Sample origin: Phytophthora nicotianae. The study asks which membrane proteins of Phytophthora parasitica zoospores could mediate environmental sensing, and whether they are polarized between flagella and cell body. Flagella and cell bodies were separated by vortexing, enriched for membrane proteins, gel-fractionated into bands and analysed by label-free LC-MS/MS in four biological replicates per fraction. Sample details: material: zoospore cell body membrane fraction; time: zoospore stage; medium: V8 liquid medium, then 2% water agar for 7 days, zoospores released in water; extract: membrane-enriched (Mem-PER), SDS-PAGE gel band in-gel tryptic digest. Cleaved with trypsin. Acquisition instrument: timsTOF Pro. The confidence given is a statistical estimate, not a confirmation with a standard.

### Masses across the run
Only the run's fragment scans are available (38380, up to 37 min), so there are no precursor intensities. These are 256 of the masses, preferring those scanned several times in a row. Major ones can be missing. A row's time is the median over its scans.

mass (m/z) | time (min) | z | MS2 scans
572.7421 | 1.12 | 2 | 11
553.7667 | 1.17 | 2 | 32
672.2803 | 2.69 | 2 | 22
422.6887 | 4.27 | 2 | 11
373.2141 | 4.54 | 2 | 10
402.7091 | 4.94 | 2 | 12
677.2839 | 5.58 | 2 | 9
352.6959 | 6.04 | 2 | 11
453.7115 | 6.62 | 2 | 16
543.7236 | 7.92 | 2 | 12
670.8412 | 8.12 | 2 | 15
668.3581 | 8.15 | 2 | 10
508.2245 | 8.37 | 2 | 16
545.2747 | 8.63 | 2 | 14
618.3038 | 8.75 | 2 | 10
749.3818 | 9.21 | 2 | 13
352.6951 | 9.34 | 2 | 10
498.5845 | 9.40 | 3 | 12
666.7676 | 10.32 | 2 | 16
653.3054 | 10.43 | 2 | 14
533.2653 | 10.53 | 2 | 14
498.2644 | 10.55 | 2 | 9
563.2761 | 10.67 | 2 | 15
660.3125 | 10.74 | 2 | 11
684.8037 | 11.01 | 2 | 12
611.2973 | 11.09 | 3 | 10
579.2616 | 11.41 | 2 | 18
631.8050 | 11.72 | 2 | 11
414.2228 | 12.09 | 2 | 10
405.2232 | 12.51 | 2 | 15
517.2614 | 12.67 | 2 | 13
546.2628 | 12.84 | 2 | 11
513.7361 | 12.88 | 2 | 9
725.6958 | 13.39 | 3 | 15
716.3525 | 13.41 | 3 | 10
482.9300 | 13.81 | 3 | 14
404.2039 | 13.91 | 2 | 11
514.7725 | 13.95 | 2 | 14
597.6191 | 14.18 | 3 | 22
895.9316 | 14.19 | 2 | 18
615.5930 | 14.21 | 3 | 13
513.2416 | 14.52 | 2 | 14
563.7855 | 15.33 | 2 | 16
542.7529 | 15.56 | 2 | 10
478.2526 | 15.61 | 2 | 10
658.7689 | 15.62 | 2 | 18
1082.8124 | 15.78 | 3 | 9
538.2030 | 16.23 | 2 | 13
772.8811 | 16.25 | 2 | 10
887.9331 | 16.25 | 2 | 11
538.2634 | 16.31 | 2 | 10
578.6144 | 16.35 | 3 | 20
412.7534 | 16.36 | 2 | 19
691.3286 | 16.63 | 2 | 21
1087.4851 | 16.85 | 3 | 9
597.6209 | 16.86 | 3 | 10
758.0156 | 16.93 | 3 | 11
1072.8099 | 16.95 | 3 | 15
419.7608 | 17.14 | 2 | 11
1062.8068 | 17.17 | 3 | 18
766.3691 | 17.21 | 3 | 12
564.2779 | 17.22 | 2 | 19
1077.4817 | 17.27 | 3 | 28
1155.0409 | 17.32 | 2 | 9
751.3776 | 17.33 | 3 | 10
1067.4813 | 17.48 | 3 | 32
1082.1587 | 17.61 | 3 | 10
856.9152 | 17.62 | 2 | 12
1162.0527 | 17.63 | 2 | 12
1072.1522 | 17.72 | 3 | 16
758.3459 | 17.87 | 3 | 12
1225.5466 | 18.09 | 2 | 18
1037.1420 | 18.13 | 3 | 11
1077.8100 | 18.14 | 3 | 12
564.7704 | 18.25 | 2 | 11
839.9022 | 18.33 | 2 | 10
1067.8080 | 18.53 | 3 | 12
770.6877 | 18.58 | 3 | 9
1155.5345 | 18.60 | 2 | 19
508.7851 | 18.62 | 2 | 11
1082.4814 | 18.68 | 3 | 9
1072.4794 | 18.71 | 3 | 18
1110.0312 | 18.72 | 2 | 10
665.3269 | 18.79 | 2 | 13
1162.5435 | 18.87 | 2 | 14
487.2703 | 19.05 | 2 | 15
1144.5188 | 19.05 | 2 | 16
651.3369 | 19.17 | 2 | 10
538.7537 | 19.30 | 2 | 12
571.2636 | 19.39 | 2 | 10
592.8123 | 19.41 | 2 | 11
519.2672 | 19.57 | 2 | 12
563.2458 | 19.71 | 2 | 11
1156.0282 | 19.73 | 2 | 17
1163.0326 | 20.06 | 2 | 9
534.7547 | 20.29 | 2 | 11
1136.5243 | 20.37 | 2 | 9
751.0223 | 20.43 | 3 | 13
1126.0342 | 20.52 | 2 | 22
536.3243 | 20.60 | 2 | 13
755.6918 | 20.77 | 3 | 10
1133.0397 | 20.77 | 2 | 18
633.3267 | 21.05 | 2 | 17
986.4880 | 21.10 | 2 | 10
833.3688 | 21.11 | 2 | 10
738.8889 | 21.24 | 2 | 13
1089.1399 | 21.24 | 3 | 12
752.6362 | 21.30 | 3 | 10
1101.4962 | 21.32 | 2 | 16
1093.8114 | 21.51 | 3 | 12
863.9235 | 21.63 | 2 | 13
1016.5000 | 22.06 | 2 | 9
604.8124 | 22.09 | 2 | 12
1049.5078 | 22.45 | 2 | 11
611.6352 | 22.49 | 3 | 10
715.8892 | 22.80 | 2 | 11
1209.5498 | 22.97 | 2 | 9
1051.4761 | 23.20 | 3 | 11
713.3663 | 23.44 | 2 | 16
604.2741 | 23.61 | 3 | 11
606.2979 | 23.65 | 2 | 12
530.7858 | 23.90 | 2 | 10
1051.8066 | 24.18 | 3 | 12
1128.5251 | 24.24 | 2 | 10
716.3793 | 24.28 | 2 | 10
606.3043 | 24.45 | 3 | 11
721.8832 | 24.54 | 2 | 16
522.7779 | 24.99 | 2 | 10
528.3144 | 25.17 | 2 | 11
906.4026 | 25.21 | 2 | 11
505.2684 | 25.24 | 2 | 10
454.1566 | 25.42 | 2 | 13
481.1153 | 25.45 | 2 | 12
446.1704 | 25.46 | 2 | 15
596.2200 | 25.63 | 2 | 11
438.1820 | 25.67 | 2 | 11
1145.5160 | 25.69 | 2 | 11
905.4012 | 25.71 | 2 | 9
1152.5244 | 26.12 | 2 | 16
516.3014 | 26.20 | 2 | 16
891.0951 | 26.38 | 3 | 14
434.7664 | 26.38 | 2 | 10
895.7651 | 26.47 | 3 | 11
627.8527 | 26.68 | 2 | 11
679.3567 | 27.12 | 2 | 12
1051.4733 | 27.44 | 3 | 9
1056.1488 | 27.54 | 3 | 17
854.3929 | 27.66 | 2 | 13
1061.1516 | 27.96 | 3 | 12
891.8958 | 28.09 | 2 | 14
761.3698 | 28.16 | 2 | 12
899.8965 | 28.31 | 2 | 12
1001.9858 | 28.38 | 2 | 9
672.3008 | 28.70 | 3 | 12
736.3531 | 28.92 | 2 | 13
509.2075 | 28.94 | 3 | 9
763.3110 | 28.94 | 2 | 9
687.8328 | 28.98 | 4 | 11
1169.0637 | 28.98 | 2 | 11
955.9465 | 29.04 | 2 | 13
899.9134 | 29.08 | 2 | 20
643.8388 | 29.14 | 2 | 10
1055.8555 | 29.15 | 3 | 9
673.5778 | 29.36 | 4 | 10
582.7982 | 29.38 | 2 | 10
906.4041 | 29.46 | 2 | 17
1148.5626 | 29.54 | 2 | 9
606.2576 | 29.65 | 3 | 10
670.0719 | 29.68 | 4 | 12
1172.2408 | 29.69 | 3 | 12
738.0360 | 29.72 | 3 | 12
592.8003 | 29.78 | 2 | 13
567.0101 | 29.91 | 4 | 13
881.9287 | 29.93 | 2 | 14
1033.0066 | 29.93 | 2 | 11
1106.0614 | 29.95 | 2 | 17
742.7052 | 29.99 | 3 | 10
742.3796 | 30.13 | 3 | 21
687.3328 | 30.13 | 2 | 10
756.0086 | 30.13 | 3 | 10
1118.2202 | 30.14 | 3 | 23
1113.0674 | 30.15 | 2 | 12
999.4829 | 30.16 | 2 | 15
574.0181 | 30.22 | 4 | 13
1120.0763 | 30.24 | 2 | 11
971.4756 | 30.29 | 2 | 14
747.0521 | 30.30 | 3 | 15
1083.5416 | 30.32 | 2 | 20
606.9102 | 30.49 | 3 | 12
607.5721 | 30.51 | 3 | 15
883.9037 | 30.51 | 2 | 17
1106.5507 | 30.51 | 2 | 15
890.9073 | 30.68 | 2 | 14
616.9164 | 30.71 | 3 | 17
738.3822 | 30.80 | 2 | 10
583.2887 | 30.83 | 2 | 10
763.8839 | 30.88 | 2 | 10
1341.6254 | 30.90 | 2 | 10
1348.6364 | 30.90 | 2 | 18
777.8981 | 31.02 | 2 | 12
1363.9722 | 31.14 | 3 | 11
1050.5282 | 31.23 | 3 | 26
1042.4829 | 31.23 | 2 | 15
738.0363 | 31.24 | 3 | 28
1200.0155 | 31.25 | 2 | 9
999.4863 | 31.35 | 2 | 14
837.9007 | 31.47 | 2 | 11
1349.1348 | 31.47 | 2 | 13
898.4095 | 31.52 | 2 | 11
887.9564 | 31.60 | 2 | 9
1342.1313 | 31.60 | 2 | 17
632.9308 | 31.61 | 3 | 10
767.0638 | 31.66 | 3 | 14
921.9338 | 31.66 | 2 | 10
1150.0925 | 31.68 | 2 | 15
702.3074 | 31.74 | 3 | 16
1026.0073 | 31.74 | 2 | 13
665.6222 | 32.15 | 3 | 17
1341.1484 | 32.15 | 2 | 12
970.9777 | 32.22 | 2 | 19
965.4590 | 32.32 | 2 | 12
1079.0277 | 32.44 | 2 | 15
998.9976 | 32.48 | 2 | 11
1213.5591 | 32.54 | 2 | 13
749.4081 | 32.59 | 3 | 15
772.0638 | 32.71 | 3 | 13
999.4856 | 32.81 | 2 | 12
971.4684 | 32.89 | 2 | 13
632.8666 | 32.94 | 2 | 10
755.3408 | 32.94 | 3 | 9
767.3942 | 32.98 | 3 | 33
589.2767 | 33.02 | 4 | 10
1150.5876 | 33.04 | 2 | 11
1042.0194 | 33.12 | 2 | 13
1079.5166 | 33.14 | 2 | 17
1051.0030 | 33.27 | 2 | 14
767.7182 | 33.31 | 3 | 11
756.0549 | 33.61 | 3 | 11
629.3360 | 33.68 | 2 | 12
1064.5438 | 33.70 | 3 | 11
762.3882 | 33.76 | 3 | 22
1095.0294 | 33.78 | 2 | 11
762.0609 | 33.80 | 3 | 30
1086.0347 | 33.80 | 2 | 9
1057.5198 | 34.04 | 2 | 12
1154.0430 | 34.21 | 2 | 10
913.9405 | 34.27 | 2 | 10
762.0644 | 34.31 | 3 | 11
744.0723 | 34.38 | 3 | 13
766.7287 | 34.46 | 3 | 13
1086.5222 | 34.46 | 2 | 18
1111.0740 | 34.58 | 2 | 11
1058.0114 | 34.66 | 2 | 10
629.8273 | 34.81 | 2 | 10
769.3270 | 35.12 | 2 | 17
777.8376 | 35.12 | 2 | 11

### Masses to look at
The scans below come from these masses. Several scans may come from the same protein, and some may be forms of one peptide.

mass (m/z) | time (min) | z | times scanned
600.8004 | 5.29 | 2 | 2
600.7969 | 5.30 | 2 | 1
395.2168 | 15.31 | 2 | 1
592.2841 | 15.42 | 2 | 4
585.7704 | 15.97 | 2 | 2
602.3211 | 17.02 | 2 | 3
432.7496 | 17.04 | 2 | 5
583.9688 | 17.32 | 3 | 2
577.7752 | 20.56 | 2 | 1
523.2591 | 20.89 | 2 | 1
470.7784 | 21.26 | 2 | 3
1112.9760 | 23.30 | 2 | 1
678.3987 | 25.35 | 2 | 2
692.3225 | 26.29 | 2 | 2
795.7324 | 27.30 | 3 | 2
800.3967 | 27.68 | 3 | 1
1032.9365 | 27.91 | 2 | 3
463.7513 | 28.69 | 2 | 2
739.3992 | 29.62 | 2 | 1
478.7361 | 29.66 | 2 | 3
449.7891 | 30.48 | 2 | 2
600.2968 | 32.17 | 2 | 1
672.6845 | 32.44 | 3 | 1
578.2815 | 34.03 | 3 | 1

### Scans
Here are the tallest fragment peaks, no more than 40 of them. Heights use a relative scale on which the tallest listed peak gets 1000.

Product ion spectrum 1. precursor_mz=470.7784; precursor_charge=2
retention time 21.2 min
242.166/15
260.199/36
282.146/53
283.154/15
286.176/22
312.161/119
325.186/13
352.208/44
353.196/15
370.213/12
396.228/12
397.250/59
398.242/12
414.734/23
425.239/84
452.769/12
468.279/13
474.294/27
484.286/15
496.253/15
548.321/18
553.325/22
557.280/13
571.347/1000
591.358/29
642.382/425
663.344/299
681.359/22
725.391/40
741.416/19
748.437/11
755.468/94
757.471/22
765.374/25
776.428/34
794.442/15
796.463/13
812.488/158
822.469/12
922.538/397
Proposed sequence: QGLAPVDLK, 99%
From: Uncharacterized protein (L917_07008, W2LCP9)
Peak assignments: 260.199 (y_2); 282.146 (b_3-NH3); 286.176 (y_5++); 370.213 (b_4); 425.239 (PVDL internal); 474.294 (y_4); 548.321 (b_6-H2O); 571.347 (y_5); 642.382 (y_6); 663.344 (b_7-H2O); 681.359 (b_7); 755.468 (y_7); 776.428 (b_8-H2O); 794.442 (b_8); 812.488 (y_8)

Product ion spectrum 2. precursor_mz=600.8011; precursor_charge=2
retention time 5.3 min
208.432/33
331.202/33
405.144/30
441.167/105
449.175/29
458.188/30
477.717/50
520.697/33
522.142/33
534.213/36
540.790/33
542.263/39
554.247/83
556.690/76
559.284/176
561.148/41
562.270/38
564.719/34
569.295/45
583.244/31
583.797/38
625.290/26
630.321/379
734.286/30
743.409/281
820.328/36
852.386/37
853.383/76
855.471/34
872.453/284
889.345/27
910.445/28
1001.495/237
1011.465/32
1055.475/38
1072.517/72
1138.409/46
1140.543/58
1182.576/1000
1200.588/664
Proposed sequence: QAEELANNPSK, 99%
From: Uncharacterized protein (L917_07008, W2LCP9)
Peak assignments: 331.202 (y_3); 441.167 (b_4-NH3); 458.188 (b_4); 542.263 (y_5-NH3); 554.247 (b_5-NH3); 559.284 (y_5); 625.290 (b_6-NH3); 630.321 (y_6); 743.409 (y_7); 852.386 (b_8-H2O); 853.383 (b_8-NH3); 872.453 (y_8); 1001.495 (y_9); 1072.517 (y_10); 1200.588 (parent)

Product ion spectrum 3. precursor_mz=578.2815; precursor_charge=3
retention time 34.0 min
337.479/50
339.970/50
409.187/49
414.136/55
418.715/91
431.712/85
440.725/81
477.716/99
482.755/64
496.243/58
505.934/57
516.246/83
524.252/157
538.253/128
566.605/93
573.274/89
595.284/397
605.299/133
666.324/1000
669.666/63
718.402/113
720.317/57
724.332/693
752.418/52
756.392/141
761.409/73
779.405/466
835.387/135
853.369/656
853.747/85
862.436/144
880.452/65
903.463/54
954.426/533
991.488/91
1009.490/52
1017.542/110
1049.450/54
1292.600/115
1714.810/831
Proposed sequence: DSHAIAALTEWDEFK, 99%
From: UDP-glucose 6-dehydrogenase (AM587_10016301, W2JY69)
Peak assignments: 440.725 (b_9++); 477.716 (y_7++); 496.243 (b_10-H2O++); 524.252 (b_5); 538.253 (y_4); 595.284 (b_6); 605.299 (y_10++); 666.324 (b_7); 720.317 (b_13++); 724.332 (y_5); 761.409 (b_8-H2O); 779.405 (b_8); 853.369 (y_6); 862.436 (b_9-H2O); 880.452 (b_9); 954.426 (y_7); 991.488 (b_10-H2O); 1009.490 (b_10); 1292.600 (b_12-H2O)

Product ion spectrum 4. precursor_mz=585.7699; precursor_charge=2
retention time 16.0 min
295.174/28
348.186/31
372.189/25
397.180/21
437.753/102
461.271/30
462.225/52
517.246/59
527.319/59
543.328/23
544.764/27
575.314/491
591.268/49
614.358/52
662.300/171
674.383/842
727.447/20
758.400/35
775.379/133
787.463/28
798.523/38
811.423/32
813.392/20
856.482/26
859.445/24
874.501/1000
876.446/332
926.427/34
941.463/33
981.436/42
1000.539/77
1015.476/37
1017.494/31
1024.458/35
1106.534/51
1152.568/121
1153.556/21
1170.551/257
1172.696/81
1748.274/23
Proposed sequence: M(+15.99)FTIAEGEEK, 99%
From: Uncharacterized protein (L917_07008, W2LCP9)
Peak assignments: 462.225 (y_4); 591.268 (y_5); 662.300 (y_6); 775.379 (y_7); 876.446 (y_8); 1024.458 (b_9); 1170.551 (parent)

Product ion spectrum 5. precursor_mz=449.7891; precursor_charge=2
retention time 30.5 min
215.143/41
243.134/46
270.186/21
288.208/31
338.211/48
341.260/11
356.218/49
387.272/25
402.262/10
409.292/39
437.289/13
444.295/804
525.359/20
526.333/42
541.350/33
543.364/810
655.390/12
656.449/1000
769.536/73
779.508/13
Proposed sequence: ELLVGVLR, 99%
From: Uncharacterized protein (L917_07008, W2LCP9)
Peak assignments: 215.143 (a_2); 243.134 (b_2); 288.208 (y_2); 338.211 (b_3-H2O); 356.218 (b_3); 387.272 (y_3); 444.295 (y_4); 526.333 (y_5-NH3); 543.364 (y_5); 656.449 (y_6); 769.536 (y_7)

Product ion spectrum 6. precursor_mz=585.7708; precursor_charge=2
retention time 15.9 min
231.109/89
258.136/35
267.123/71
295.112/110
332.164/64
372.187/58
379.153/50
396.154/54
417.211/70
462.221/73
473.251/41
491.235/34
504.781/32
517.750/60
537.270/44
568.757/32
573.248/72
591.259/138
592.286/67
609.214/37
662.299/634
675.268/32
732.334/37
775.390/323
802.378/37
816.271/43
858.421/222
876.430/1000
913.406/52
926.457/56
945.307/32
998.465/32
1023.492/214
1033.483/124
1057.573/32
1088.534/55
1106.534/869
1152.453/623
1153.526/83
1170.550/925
Same precursor as scan 4 and at about the same time. Shared peaks include that scan's y_4, y_5, y_6, y_7 and y_8.
Proposed sequence: M(+15.99)FTIAEGEEK, 99%
From: Uncharacterized protein (L917_07008, W2LCP9)
Peak assignments: 295.112 (b_2); 396.154 (b_3); 462.221 (y_4); 491.235 (b_4-H2O); 573.248 (y_5-H2O); 591.259 (y_5); 662.299 (y_6); 775.390 (y_7); 858.421 (y_8-H2O); 876.430 (y_8); 1023.492 (y_9)

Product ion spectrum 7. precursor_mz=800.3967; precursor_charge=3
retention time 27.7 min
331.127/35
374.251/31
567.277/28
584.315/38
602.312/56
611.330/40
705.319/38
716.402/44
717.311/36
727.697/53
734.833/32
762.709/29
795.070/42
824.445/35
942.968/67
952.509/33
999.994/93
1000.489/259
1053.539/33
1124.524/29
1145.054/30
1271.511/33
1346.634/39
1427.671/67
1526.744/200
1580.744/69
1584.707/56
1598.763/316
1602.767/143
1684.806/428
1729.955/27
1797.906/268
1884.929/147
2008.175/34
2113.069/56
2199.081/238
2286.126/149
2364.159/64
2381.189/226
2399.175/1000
Proposed sequence: ISSINSISAVC(+57.02)E(+14.02)ATGANVHEVAR, 85%
From: UDP-glucose 6-dehydrogenase (AM587_10016301, W2JY69)
Peak assignments: 584.315 (b_6-H2O); 602.312 (b_6); 611.330 (y_5); 762.709 (y_22+++); 824.445 (y_7); 942.968 (y_18++); 952.509 (y_9); 999.994 (y_19++); 1053.539 (y_10); 1427.671 (y_13); 1526.744 (y_14); 1580.744 (y_15-NH3); 1684.806 (y_16); 1797.906 (y_17); 1884.929 (y_18); 2199.081 (y_21); 2286.126 (y_22)

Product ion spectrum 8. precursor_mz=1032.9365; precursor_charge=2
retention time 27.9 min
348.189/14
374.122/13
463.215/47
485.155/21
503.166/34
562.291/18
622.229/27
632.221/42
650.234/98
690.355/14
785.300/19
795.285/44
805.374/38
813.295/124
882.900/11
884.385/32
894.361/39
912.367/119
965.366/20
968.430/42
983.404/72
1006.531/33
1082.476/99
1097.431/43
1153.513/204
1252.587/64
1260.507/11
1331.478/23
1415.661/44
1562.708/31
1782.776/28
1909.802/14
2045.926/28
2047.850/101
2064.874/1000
Proposed sequence: EDEEFYVANYDQVDSNK, 99%
From: Uncharacterized protein (L917_07008, W2LCP9)
Peak assignments: 348.189 (y_3); 374.122 (b_3); 463.215 (y_4); 485.155 (b_4-H2O); 503.166 (b_4); 562.291 (y_5); 632.221 (b_5-H2O); 650.234 (b_5); 690.355 (y_6); 785.300 (a_6); 795.285 (b_6-H2O); 805.374 (y_7); 813.295 (b_6); 894.361 (b_7-H2O); 912.367 (b_7); 968.430 (y_8); 983.404 (b_8); 1082.476 (y_9); 1097.431 (b_9); 1153.513 (y_10); 1252.587 (y_11); 1260.507 (b_10); 1415.661 (y_12); 1562.708 (y_13); 2064.874 (parent)

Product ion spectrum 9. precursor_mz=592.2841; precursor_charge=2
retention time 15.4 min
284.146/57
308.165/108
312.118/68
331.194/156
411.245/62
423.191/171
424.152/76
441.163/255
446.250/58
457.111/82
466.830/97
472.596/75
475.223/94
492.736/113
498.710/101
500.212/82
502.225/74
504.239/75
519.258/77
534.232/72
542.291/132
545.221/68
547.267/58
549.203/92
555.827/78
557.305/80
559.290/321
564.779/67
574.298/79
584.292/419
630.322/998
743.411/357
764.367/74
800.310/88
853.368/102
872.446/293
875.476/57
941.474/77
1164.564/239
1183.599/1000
Compared with scan 2, this peptide measures about 17.03 Da lighter. The peaks in common include scan 2's y_3, y_5, y_6, y_7 and y_8. Moved by the same mass: that scan's b_4 to 441.163.
Proposed sequence: (-17.03)-QAEELANNPSK, 99%
From: Uncharacterized protein (L917_07008, W2LCP9)
Peak assignments: 312.118 (b_3); 331.194 (y_3); 441.163 (b_4); 492.736 (y_9-NH3++); 559.290 (y_5); 630.322 (y_6); 743.411 (y_7); 853.368 (b_8); 872.446 (y_8)

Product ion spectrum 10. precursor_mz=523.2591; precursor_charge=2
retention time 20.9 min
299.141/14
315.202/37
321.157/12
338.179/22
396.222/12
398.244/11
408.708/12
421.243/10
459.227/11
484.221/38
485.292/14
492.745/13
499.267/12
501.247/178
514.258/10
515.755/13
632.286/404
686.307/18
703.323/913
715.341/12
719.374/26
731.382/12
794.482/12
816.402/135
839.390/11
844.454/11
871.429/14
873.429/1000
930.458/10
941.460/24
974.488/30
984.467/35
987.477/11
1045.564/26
Proposed sequence: ATGLAMYYR, 99%
From: Uncharacterized protein (L917_07008, W2LCP9)
Peak assignments: 321.157 (y_2-NH3); 338.179 (y_2); 396.222 (b_5-H2O); 408.708 (y_6++); 484.221 (y_3-NH3); 501.247 (y_3); 514.258 (parent-H2O++); 632.286 (y_4); 686.307 (y_5-NH3); 703.323 (y_5); 816.402 (y_6); 873.429 (y_7); 974.488 (y_8)

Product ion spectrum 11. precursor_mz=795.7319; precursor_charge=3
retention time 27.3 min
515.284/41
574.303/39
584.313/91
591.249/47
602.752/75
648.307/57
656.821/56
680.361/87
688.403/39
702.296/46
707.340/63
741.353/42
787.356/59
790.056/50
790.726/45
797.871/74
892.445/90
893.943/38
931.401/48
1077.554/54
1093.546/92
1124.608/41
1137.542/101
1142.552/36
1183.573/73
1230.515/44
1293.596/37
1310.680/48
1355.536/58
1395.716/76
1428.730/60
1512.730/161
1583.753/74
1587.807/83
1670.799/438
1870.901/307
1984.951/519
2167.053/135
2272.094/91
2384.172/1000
Against scan 7, this peptide measures about 13.99 Da lighter. Shifted by that mass: scan 7's y_14 to 1512.730, y_16 to 1670.799, y_18 to 1870.901, y_22 to 2272.094.
Proposed sequence: ISSINSISAVC(+57.02)EATGANVHEVAR, 90%
From: UDP-glucose 6-dehydrogenase (AM587_10016301, W2JY69)
Peak assignments: 515.284 (b_5); 584.313 (b_6-H2O); 707.340 (y_13++); 790.056 (parent-NH3+++); 892.445 (y_17++); 1512.730 (y_14); 1583.753 (y_15); 1670.799 (y_16); 1870.901 (y_18); 1984.951 (y_19); 2167.053 (y_21-H2O); 2272.094 (y_22)

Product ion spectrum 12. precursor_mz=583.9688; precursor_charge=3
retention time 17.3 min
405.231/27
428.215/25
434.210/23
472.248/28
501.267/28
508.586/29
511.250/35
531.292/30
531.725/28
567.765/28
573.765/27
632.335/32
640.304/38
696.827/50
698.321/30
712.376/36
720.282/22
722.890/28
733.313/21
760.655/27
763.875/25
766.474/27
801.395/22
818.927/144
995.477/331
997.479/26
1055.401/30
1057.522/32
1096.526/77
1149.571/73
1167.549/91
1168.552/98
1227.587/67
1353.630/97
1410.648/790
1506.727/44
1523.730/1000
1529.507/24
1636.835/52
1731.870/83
Proposed sequence: ILIGGAETPEGHEAVEK, 90%
From: UDP-glucose 6-dehydrogenase (AM587_10016301, W2JY69)
Peak assignments: 508.586 (y_15+++); 640.304 (y_12-NH3++); 696.827 (y_14-H2O++); 818.927 (y_16++); 995.477 (y_9); 1096.526 (y_10); 1353.630 (y_13); 1410.648 (y_14); 1506.727 (y_15-NH3); 1523.730 (y_15); 1636.835 (y_16)

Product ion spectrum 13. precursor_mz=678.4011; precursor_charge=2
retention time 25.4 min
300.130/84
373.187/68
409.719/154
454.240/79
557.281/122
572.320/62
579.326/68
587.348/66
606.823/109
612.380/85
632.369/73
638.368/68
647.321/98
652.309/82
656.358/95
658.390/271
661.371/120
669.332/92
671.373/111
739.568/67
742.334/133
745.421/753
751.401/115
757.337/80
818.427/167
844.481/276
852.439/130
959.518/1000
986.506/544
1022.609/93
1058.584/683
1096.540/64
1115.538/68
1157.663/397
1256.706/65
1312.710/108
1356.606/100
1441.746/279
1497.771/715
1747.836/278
Proposed sequence: VVVVDVSAQQIAK, 99%
From: UDP-glucose 6-dehydrogenase (AM587_10016301, W2JY69)
Peak assignments: 579.326 (y_11++); 587.348 (y_5); 658.390 (y_6); 745.421 (y_7); 844.481 (y_8); 959.518 (y_9); 1058.584 (y_10); 1157.663 (y_11); 1256.706 (y_12)

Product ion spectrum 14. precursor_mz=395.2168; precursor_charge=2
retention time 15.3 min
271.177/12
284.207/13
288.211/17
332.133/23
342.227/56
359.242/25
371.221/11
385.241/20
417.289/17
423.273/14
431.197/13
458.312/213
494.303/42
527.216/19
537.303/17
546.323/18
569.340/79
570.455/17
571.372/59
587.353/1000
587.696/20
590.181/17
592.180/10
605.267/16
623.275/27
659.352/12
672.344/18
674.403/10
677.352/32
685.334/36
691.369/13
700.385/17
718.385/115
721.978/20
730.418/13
Proposed sequence: AMEVALR, 98%
From: Uncharacterized protein (L917_07008, W2LCP9)
Peak assignments: 271.177 (y_2-NH3); 332.133 (b_3); 359.242 (y_3); 431.197 (b_4); 458.312 (y_4); 569.340 (y_5-H2O); 587.353 (y_5); 700.385 (y_6-H2O); 718.385 (y_6)

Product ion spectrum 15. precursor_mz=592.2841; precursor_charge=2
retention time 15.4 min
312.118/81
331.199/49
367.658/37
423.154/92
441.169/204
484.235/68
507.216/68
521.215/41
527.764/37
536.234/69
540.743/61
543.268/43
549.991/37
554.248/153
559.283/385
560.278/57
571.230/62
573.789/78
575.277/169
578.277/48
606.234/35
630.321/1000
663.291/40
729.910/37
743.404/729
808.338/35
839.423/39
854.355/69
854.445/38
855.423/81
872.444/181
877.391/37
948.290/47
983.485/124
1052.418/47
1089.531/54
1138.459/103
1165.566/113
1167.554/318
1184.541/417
The same precursor as scan 9 and at about the same time. The peaks in common include that scan's b_3, b_4, y_3, y_5, y_6, y_7 and y_8.
Proposed sequence: (-17.03)-QAEELANNPSK, 99%
From: Uncharacterized protein (L917_07008, W2LCP9)
Peak assignments: 312.118 (b_3); 331.199 (y_3); 423.154 (b_4-H2O); 441.169 (b_4); 527.764 (y_10-H2O++); 536.234 (b_5-H2O); 554.248 (b_5); 559.283 (y_5); 630.321 (y_6); 743.404 (y_7); 854.445 (y_8-H2O); 855.423 (y_8-NH3); 872.444 (y_8); 983.485 (y_9-H2O)

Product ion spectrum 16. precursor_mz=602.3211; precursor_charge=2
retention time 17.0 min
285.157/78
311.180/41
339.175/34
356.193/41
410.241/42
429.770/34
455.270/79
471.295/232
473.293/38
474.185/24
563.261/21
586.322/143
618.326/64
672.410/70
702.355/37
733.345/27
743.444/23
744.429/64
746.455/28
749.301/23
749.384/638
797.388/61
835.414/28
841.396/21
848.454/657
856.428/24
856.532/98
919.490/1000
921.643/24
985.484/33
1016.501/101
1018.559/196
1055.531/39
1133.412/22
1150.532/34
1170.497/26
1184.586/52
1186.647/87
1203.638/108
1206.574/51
Proposed sequence: ANVAVYDPQVK, 99%
From: UDP-glucose 6-dehydrogenase (AM587_10016301, W2JY69)
Peak assignments: 285.157 (b_3); 356.193 (b_4); 471.295 (y_4); 586.322 (y_5); 618.326 (b_6); 733.345 (b_7); 749.384 (y_6); 848.454 (y_7); 919.490 (y_8); 1018.559 (y_9); 1203.638 (parent)

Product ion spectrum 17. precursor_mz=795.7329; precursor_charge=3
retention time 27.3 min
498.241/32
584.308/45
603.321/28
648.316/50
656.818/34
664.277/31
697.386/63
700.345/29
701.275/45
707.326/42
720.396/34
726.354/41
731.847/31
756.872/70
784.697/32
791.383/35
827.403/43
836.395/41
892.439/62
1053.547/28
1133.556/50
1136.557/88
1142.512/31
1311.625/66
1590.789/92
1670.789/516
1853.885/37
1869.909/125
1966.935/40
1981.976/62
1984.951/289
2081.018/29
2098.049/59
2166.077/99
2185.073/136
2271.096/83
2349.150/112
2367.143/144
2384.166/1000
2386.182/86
Same precursor as scan 11 and at about the same time. The peaks in common include scan 11's y_13++, y_16, y_17++ and y_19.
Proposed sequence: ISSINSISAVC(+57.02)EATGANVHEVAR, 90%
From: UDP-glucose 6-dehydrogenase (AM587_10016301, W2JY69)
Peak assignments: 584.308 (b_6-H2O); 697.386 (b_7-H2O); 707.326 (y_13++); 756.872 (y_14++); 892.439 (y_17++); 1053.547 (y_10); 1136.557 (y_22++); 1670.789 (y_16); 1853.885 (y_18-NH3); 1966.935 (y_19-H2O); 1984.951 (y_19); 2081.018 (y_20-NH3); 2098.049 (y_20); 2185.073 (y_21)

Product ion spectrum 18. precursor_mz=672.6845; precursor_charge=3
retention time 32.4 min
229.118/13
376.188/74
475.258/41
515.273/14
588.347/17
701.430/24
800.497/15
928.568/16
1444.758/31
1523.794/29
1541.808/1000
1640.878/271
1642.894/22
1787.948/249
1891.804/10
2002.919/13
Proposed sequence: DLFVPYTDHQVLVQSVR, 99%
From: Uncharacterized protein (L917_07008, W2LCP9)
Peak assignments: 229.118 (b_2); 376.188 (b_3); 475.258 (b_4); 588.347 (y_5); 701.430 (y_6); 800.497 (y_7); 928.568 (y_8); 1444.758 (y_12); 1523.794 (y_13-H2O); 1541.808 (y_13); 1640.878 (y_14); 1787.948 (y_15)

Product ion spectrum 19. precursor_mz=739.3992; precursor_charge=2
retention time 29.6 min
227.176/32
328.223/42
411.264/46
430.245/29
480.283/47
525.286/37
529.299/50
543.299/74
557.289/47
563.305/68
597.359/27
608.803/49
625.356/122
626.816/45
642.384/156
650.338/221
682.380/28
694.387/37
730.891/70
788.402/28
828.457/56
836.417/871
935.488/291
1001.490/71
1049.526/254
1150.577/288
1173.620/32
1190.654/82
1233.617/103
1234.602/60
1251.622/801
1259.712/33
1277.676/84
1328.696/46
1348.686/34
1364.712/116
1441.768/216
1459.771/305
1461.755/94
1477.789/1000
Proposed sequence: IITTNVWSSELSK, 99%
From: UDP-glucose 6-dehydrogenase (AM587_10016301, W2JY69)
Peak assignments: 227.176 (b_2); 328.223 (b_3); 411.264 (b_4-H2O); 563.305 (y_5); 625.356 (b_6-NH3); 642.384 (b_6); 650.338 (y_6); 730.891 (parent-NH3++); 828.457 (b_7); 836.417 (y_7); 935.488 (y_8); 1049.526 (y_9); 1150.577 (y_10); 1233.617 (y_11-H2O); 1234.602 (y_11-NH3); 1251.622 (y_11); 1364.712 (y_12); 1477.789 (parent)

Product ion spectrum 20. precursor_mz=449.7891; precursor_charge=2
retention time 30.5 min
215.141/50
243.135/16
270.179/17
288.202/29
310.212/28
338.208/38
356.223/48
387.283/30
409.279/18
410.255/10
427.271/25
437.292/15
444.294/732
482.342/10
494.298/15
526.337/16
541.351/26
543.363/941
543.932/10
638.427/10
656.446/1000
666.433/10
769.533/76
Same precursor as scan 5 and at about the same time. The peaks in common include scan 5's b_2, b_3, y_2, y_4, y_5, y_6 and y_7.
Proposed sequence: ELLVGVLR, 99%
From: Uncharacterized protein (L917_07008, W2LCP9)
Peak assignments: 215.141 (a_2); 243.135 (b_2); 288.202 (y_2); 338.208 (b_3-H2O); 356.223 (b_3); 427.271 (y_4-NH3); 444.294 (y_4); 494.298 (b_5-H2O); 526.337 (y_5-NH3); 543.363 (y_5); 656.446 (y_6); 769.533 (y_7)

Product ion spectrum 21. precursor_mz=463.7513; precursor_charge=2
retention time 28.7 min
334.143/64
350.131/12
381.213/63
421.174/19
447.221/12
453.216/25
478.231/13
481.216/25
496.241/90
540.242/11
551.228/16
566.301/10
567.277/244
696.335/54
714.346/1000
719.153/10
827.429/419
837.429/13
Proposed sequence: VLFADFSK, 99%
From: Uncharacterized protein (L917_07008, W2LCP9)
Peak assignments: 381.213 (y_3); 421.174 (ADFS internal); 447.221 (LFAD internal); 478.231 (y_4-H2O); 496.241 (y_4); 567.277 (y_5); 696.335 (y_6-H2O); 714.346 (y_6); 827.429 (y_7)

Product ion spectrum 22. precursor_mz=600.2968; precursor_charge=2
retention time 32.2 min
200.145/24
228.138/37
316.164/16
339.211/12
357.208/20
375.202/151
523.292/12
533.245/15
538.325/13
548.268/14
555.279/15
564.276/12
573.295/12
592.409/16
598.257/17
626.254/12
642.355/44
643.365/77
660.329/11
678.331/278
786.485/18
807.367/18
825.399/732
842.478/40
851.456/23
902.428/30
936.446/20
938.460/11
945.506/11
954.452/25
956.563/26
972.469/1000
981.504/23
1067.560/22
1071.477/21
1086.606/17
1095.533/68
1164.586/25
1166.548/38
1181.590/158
Proposed sequence: NLFFSTDLDK, 85%
From: UDP-glucose 6-dehydrogenase (AM587_10016301, W2JY69)
Peak assignments: 228.138 (b_2); 375.202 (b_3); 573.295 (y_5-H2O); 678.331 (y_6); 807.367 (b_7-H2O); 825.399 (y_7); 938.460 (b_8); 954.452 (y_8-H2O); 972.469 (y_8)

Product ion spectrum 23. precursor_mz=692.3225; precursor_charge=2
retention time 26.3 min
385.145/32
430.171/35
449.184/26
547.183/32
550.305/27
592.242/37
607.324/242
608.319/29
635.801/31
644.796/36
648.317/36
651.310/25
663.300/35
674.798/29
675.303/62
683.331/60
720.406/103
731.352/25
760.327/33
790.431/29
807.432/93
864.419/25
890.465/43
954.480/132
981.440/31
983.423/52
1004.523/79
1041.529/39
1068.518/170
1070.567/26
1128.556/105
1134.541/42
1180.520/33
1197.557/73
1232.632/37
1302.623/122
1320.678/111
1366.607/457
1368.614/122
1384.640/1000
Proposed sequence: WENM(+15.99)SIGFVER, 99%
From: Uncharacterized protein (L917_07008, W2LCP9)
Peak assignments: 430.171 (b_3); 550.305 (y_4); 607.324 (y_5); 720.406 (y_6); 807.432 (y_7); 954.480 (y_8); 1004.523 (y_9-CH4SO); 1068.518 (y_9); 1180.520 (y_10-NH3); 1197.557 (y_10)

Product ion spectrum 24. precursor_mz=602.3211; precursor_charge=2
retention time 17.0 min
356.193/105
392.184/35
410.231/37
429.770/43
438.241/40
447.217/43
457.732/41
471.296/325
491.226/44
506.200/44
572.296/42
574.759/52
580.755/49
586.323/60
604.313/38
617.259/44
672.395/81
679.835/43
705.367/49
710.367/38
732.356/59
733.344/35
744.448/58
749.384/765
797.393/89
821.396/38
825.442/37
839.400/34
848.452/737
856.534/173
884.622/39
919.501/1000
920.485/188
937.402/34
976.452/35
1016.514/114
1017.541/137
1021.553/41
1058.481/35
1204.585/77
Same precursor as scan 16 and at about the same time. Recurring here: scan 16's b_4, b_7, y_4, y_5, y_6, y_7 and y_8.
Proposed sequence: ANVAVYDPQVK, 99%
From: UDP-glucose 6-dehydrogenase (AM587_10016301, W2JY69)
Peak assignments: 356.193 (b_4); 438.241 (b_5-NH3); 471.296 (y_4); 586.323 (y_5); 732.356 (y_6-NH3); 733.344 (b_7); 749.384 (y_6); 848.452 (y_7); 919.501 (y_8)

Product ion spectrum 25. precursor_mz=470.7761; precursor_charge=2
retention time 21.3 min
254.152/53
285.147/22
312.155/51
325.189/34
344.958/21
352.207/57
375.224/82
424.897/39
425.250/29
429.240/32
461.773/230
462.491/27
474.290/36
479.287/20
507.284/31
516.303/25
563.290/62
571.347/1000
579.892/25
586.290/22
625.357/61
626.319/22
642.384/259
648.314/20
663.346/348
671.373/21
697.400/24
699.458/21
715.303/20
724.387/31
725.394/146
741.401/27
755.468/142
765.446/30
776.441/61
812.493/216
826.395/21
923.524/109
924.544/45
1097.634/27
The same precursor as scan 1 and at about the same time. Recurring here: scan 1's y_4, y_5, y_6, y_7 and y_8.
Proposed sequence: QGLAPVDLK, 99%
From: Uncharacterized protein (L917_07008, W2LCP9)
Peak assignments: 312.155 (PVD internal); 375.224 (y_3); 461.773 (parent-H2O++); 474.290 (y_4); 571.347 (y_5); 625.357 (y_6-NH3); 642.384 (y_6); 663.346 (b_7-H2O); 755.468 (y_7); 812.493 (y_8)

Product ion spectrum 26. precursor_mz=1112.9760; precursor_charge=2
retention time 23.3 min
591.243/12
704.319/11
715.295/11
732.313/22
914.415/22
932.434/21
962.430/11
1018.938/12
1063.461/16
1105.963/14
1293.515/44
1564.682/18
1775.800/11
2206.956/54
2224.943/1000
Proposed sequence: GMNIC(+71.04)AATVDDGEDDNSAVEK, 35%
From: Uncharacterized protein (L917_07008, W2LCP9), if the peptide is right
Peak assignments: 715.295 (b_7-NH3); 732.313 (b_7); 914.415 (b_9-H2O); 932.434 (b_9); 1018.938 (y_19++); 1063.461 (y_10); 1293.515 (y_12); 1564.682 (y_15); 2224.943 (parent)

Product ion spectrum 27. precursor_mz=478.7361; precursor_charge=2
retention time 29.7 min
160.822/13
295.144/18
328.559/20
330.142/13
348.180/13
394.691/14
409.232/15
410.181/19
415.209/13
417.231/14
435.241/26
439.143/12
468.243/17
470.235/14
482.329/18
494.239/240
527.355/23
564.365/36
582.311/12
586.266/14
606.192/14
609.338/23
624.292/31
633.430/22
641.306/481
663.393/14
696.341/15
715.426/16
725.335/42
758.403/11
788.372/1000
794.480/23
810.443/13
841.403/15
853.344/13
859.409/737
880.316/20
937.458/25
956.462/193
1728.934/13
Proposed sequence: PAFFFDGR, 99%
From: UDP-glucose 6-dehydrogenase (AM587_10016301, W2JY69)
Peak assignments: 295.144 (FF internal); 330.142 (y_3-NH3); 394.691 (y_6++); 494.239 (y_4); 641.306 (y_5); 725.335 (b_6); 788.372 (y_6); 841.403 (y_7-H2O); 859.409 (y_7); 956.462 (parent)

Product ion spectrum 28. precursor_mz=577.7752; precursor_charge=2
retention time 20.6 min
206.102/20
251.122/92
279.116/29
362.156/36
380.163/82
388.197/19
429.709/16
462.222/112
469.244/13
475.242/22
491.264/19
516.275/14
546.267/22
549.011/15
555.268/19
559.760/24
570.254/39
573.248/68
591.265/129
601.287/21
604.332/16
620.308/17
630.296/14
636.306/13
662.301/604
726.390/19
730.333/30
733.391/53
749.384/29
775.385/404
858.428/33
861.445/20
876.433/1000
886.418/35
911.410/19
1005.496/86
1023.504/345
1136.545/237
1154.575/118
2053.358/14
Relative to scan 4, the neutral mass is about 15.99 Da lighter. Recurring here: that scan's y_4, y_5, y_6, y_7 and y_8.
Proposed sequence: MFTIAEGEEK, 99%
From: Uncharacterized protein (L917_07008, W2LCP9)
Peak assignments: 251.122 (a_2); 279.116 (b_2); 362.156 (b_3-H2O); 380.163 (b_3); 388.197 (y_7++); 429.709 (y_8-H2O++); 462.222 (y_4); 475.242 (b_4-H2O); 573.248 (y_5-H2O); 591.265 (y_5); 662.301 (y_6); 775.385 (y_7); 858.428 (y_8-H2O); 876.433 (y_8); 1005.496 (y_9-H2O); 1023.504 (y_9)

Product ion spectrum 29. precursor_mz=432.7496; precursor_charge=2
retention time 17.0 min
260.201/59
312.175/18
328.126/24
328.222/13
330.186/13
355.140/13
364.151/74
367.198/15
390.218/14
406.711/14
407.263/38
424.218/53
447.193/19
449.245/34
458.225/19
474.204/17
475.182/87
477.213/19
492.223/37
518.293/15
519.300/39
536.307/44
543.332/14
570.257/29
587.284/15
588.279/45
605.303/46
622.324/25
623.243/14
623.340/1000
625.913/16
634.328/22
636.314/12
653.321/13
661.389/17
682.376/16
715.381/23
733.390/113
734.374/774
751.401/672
Proposed sequence: LQSEFLK, 85%
From: Uncharacterized protein (L917_07008, W2LCP9)
Peak assignments: 260.201 (y_2); 312.175 (y_5++); 364.151 (SEF internal); 367.198 (y_6-H2O++); 407.263 (y_3); 458.225 (b_4); 518.293 (y_4-H2O); 536.307 (y_4); 587.284 (b_5-H2O); 605.303 (b_5); 623.340 (y_5); 733.390 (y_6-H2O); 734.374 (y_6-NH3); 751.401 (y_6)

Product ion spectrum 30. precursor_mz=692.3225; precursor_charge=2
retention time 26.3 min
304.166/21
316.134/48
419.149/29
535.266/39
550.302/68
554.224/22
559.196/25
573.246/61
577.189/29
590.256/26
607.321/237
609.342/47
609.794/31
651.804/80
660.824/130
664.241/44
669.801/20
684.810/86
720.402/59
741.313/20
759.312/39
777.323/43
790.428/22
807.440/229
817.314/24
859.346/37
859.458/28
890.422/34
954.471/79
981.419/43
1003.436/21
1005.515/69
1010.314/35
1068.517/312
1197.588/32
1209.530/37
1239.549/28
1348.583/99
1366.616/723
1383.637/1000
Same precursor as scan 23 and at about the same time. Shared peaks include that scan's y_4, y_5, y_6, y_7, y_8 and y_9.
Proposed sequence: WENM(+15.99)SIGFVER, 99%
From: Uncharacterized protein (L917_07008, W2LCP9)
Peak assignments: 304.166 (y_2); 316.134 (b_2); 550.302 (y_4); 559.196 (b_4-H2O); 607.321 (y_5); 664.241 (b_5); 720.402 (y_6); 759.312 (b_6-H2O); 777.323 (b_6); 807.440 (y_7); 817.314 (b_7-NH3); 954.471 (y_8); 981.419 (b_8); 1068.517 (y_9); 1209.530 (b_10); 1383.637 (parent)

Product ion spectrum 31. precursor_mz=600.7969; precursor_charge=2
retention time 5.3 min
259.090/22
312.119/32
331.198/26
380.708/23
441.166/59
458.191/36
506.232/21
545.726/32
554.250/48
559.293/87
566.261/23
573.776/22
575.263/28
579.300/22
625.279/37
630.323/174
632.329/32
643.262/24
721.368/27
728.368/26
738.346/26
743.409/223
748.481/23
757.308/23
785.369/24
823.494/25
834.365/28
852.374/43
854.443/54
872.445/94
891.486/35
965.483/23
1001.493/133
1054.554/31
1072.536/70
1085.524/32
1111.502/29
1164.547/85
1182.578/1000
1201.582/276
Same precursor as scan 2 and at about the same time. The peaks in common include that scan's b_4, y_3, y_5, y_6, y_7, y_8, y_9 and y_10.
Proposed sequence: QAEELANNPSK, 99%
From: Uncharacterized protein (L917_07008, W2LCP9)
Peak assignments: 312.119 (b_3-NH3); 331.198 (y_3); 441.166 (b_4-NH3); 458.191 (b_4); 554.250 (b_5-NH3); 559.293 (y_5); 625.279 (b_6-NH3); 630.323 (y_6); 738.346 (b_7-H2O); 743.409 (y_7); 852.374 (b_8-H2O); 854.443 (y_8-H2O); 872.445 (y_8); 1001.493 (y_9); 1072.536 (y_10)

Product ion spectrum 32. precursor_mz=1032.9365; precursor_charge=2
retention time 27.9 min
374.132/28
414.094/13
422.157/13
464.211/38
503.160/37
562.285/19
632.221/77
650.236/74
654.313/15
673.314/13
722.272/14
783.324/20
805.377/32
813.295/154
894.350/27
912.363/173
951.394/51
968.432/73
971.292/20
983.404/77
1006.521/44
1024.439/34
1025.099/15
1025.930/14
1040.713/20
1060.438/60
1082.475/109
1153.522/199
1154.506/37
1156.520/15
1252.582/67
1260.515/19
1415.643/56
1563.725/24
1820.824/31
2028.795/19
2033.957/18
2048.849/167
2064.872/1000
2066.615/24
The same precursor as scan 8 and at about the same time. The peaks in common include that scan's b_10, y_5, y_7, y_8, y_9, y_10, y_11 and y_12.
Proposed sequence: EDEEFYVANYDQVDSNK, 99%
From: Uncharacterized protein (L917_07008, W2LCP9)
Peak assignments: 503.160 (b_4); 562.285 (y_5); 632.221 (b_5-H2O); 650.236 (b_5); 673.314 (y_6-NH3); 805.377 (y_7); 813.295 (b_6); 894.350 (b_7-H2O); 912.363 (b_7); 951.394 (y_8-NH3); 968.432 (y_8); 983.404 (b_8); 1024.439 (parent-NH3++); 1082.475 (y_9); 1153.522 (y_10); 1252.582 (y_11); 1260.515 (b_10); 1415.643 (y_12); 1820.824 (y_15); 2064.872 (parent)

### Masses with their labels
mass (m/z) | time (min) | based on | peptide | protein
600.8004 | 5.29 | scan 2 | QAEELANNPSK | Uncharacterized protein (W2LCP9)
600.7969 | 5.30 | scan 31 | QAEELANNPSK | Uncharacterized protein (W2LCP9)
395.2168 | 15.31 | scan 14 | AMEVALR | Uncharacterized protein (W2LCP9)
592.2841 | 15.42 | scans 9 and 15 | (-17.03)-QAEELANNPSK | Uncharacterized protein (W2LCP9)
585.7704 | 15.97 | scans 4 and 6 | M(+15.99)FTIAEGEEK | Uncharacterized protein (W2LCP9)
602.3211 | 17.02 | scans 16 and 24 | ANVAVYDPQVK | UDP-glucose 6-dehydrogenase (W2JY69)
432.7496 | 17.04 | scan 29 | LQSEFLK | Uncharacterized protein (W2LCP9)
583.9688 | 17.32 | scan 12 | ILIGGAETPEGHEAVEK | UDP-glucose 6-dehydrogenase (W2JY69)
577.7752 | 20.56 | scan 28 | MFTIAEGEEK | Uncharacterized protein (W2LCP9)
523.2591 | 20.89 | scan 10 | ATGLAMYYR | Uncharacterized protein (W2LCP9)
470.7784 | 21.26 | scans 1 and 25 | QGLAPVDLK | Uncharacterized protein (W2LCP9)
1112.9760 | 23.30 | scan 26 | GMNIC(+71.04)AATVDDGEDDNSAVEK (only a guess) | Uncharacterized protein (W2LCP9), if the peptide is right
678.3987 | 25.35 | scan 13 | VVVVDVSAQQIAK | UDP-glucose 6-dehydrogenase (W2JY69)
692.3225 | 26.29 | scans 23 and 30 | WENM(+15.99)SIGFVER | Uncharacterized protein (W2LCP9)
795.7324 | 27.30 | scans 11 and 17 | ISSINSISAVC(+57.02)EATGANVHEVAR | UDP-glucose 6-dehydrogenase (W2JY69)
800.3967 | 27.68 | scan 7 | ISSINSISAVC(+57.02)E(+14.02)ATGANVHEVAR | UDP-glucose 6-dehydrogenase (W2JY69)
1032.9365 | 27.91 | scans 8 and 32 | EDEEFYVANYDQVDSNK | Uncharacterized protein (W2LCP9)
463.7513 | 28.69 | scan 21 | VLFADFSK | Uncharacterized protein (W2LCP9)
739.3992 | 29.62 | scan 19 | IITTNVWSSELSK | UDP-glucose 6-dehydrogenase (W2JY69)
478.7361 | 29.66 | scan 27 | PAFFFDGR | UDP-glucose 6-dehydrogenase (W2JY69)
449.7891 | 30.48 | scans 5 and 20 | ELLVGVLR | Uncharacterized protein (W2LCP9)
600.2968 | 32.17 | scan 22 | NLFFSTDLDK | UDP-glucose 6-dehydrogenase (W2JY69)
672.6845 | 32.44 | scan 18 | DLFVPYTDHQVLVQSVR | Uncharacterized protein (W2LCP9)
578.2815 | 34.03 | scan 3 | DSHAIAALTEWDEFK | UDP-glucose 6-dehydrogenase (W2JY69)

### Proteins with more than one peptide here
- Scans 1, 2, 4, 5, 6, 8, 9, 10, 14, 15, 18, 20, 21, 23, 25, 28, 29, 30, 31 and 32: 11 peptides of Uncharacterized protein (L917_07008, W2LCP9). These scans cover residues 85-91, 98-106, 178-188, 388-412, 427-443, 476-484, 513-530, 548-557 and 589-596 of its 2873 residues. Scan 26 may belong here too.
- Scans 3, 7, 11, 12, 13, 16, 17, 19, 22, 24 and 27: 8 peptides of UDP-glucose 6-dehydrogenase (AM587_10016301, W2JY69). These scans cover residues 33-45, 70-79, 179-195, 209-221, 232-254, 363-373, 410-424 and 438-445 of its 475 residues.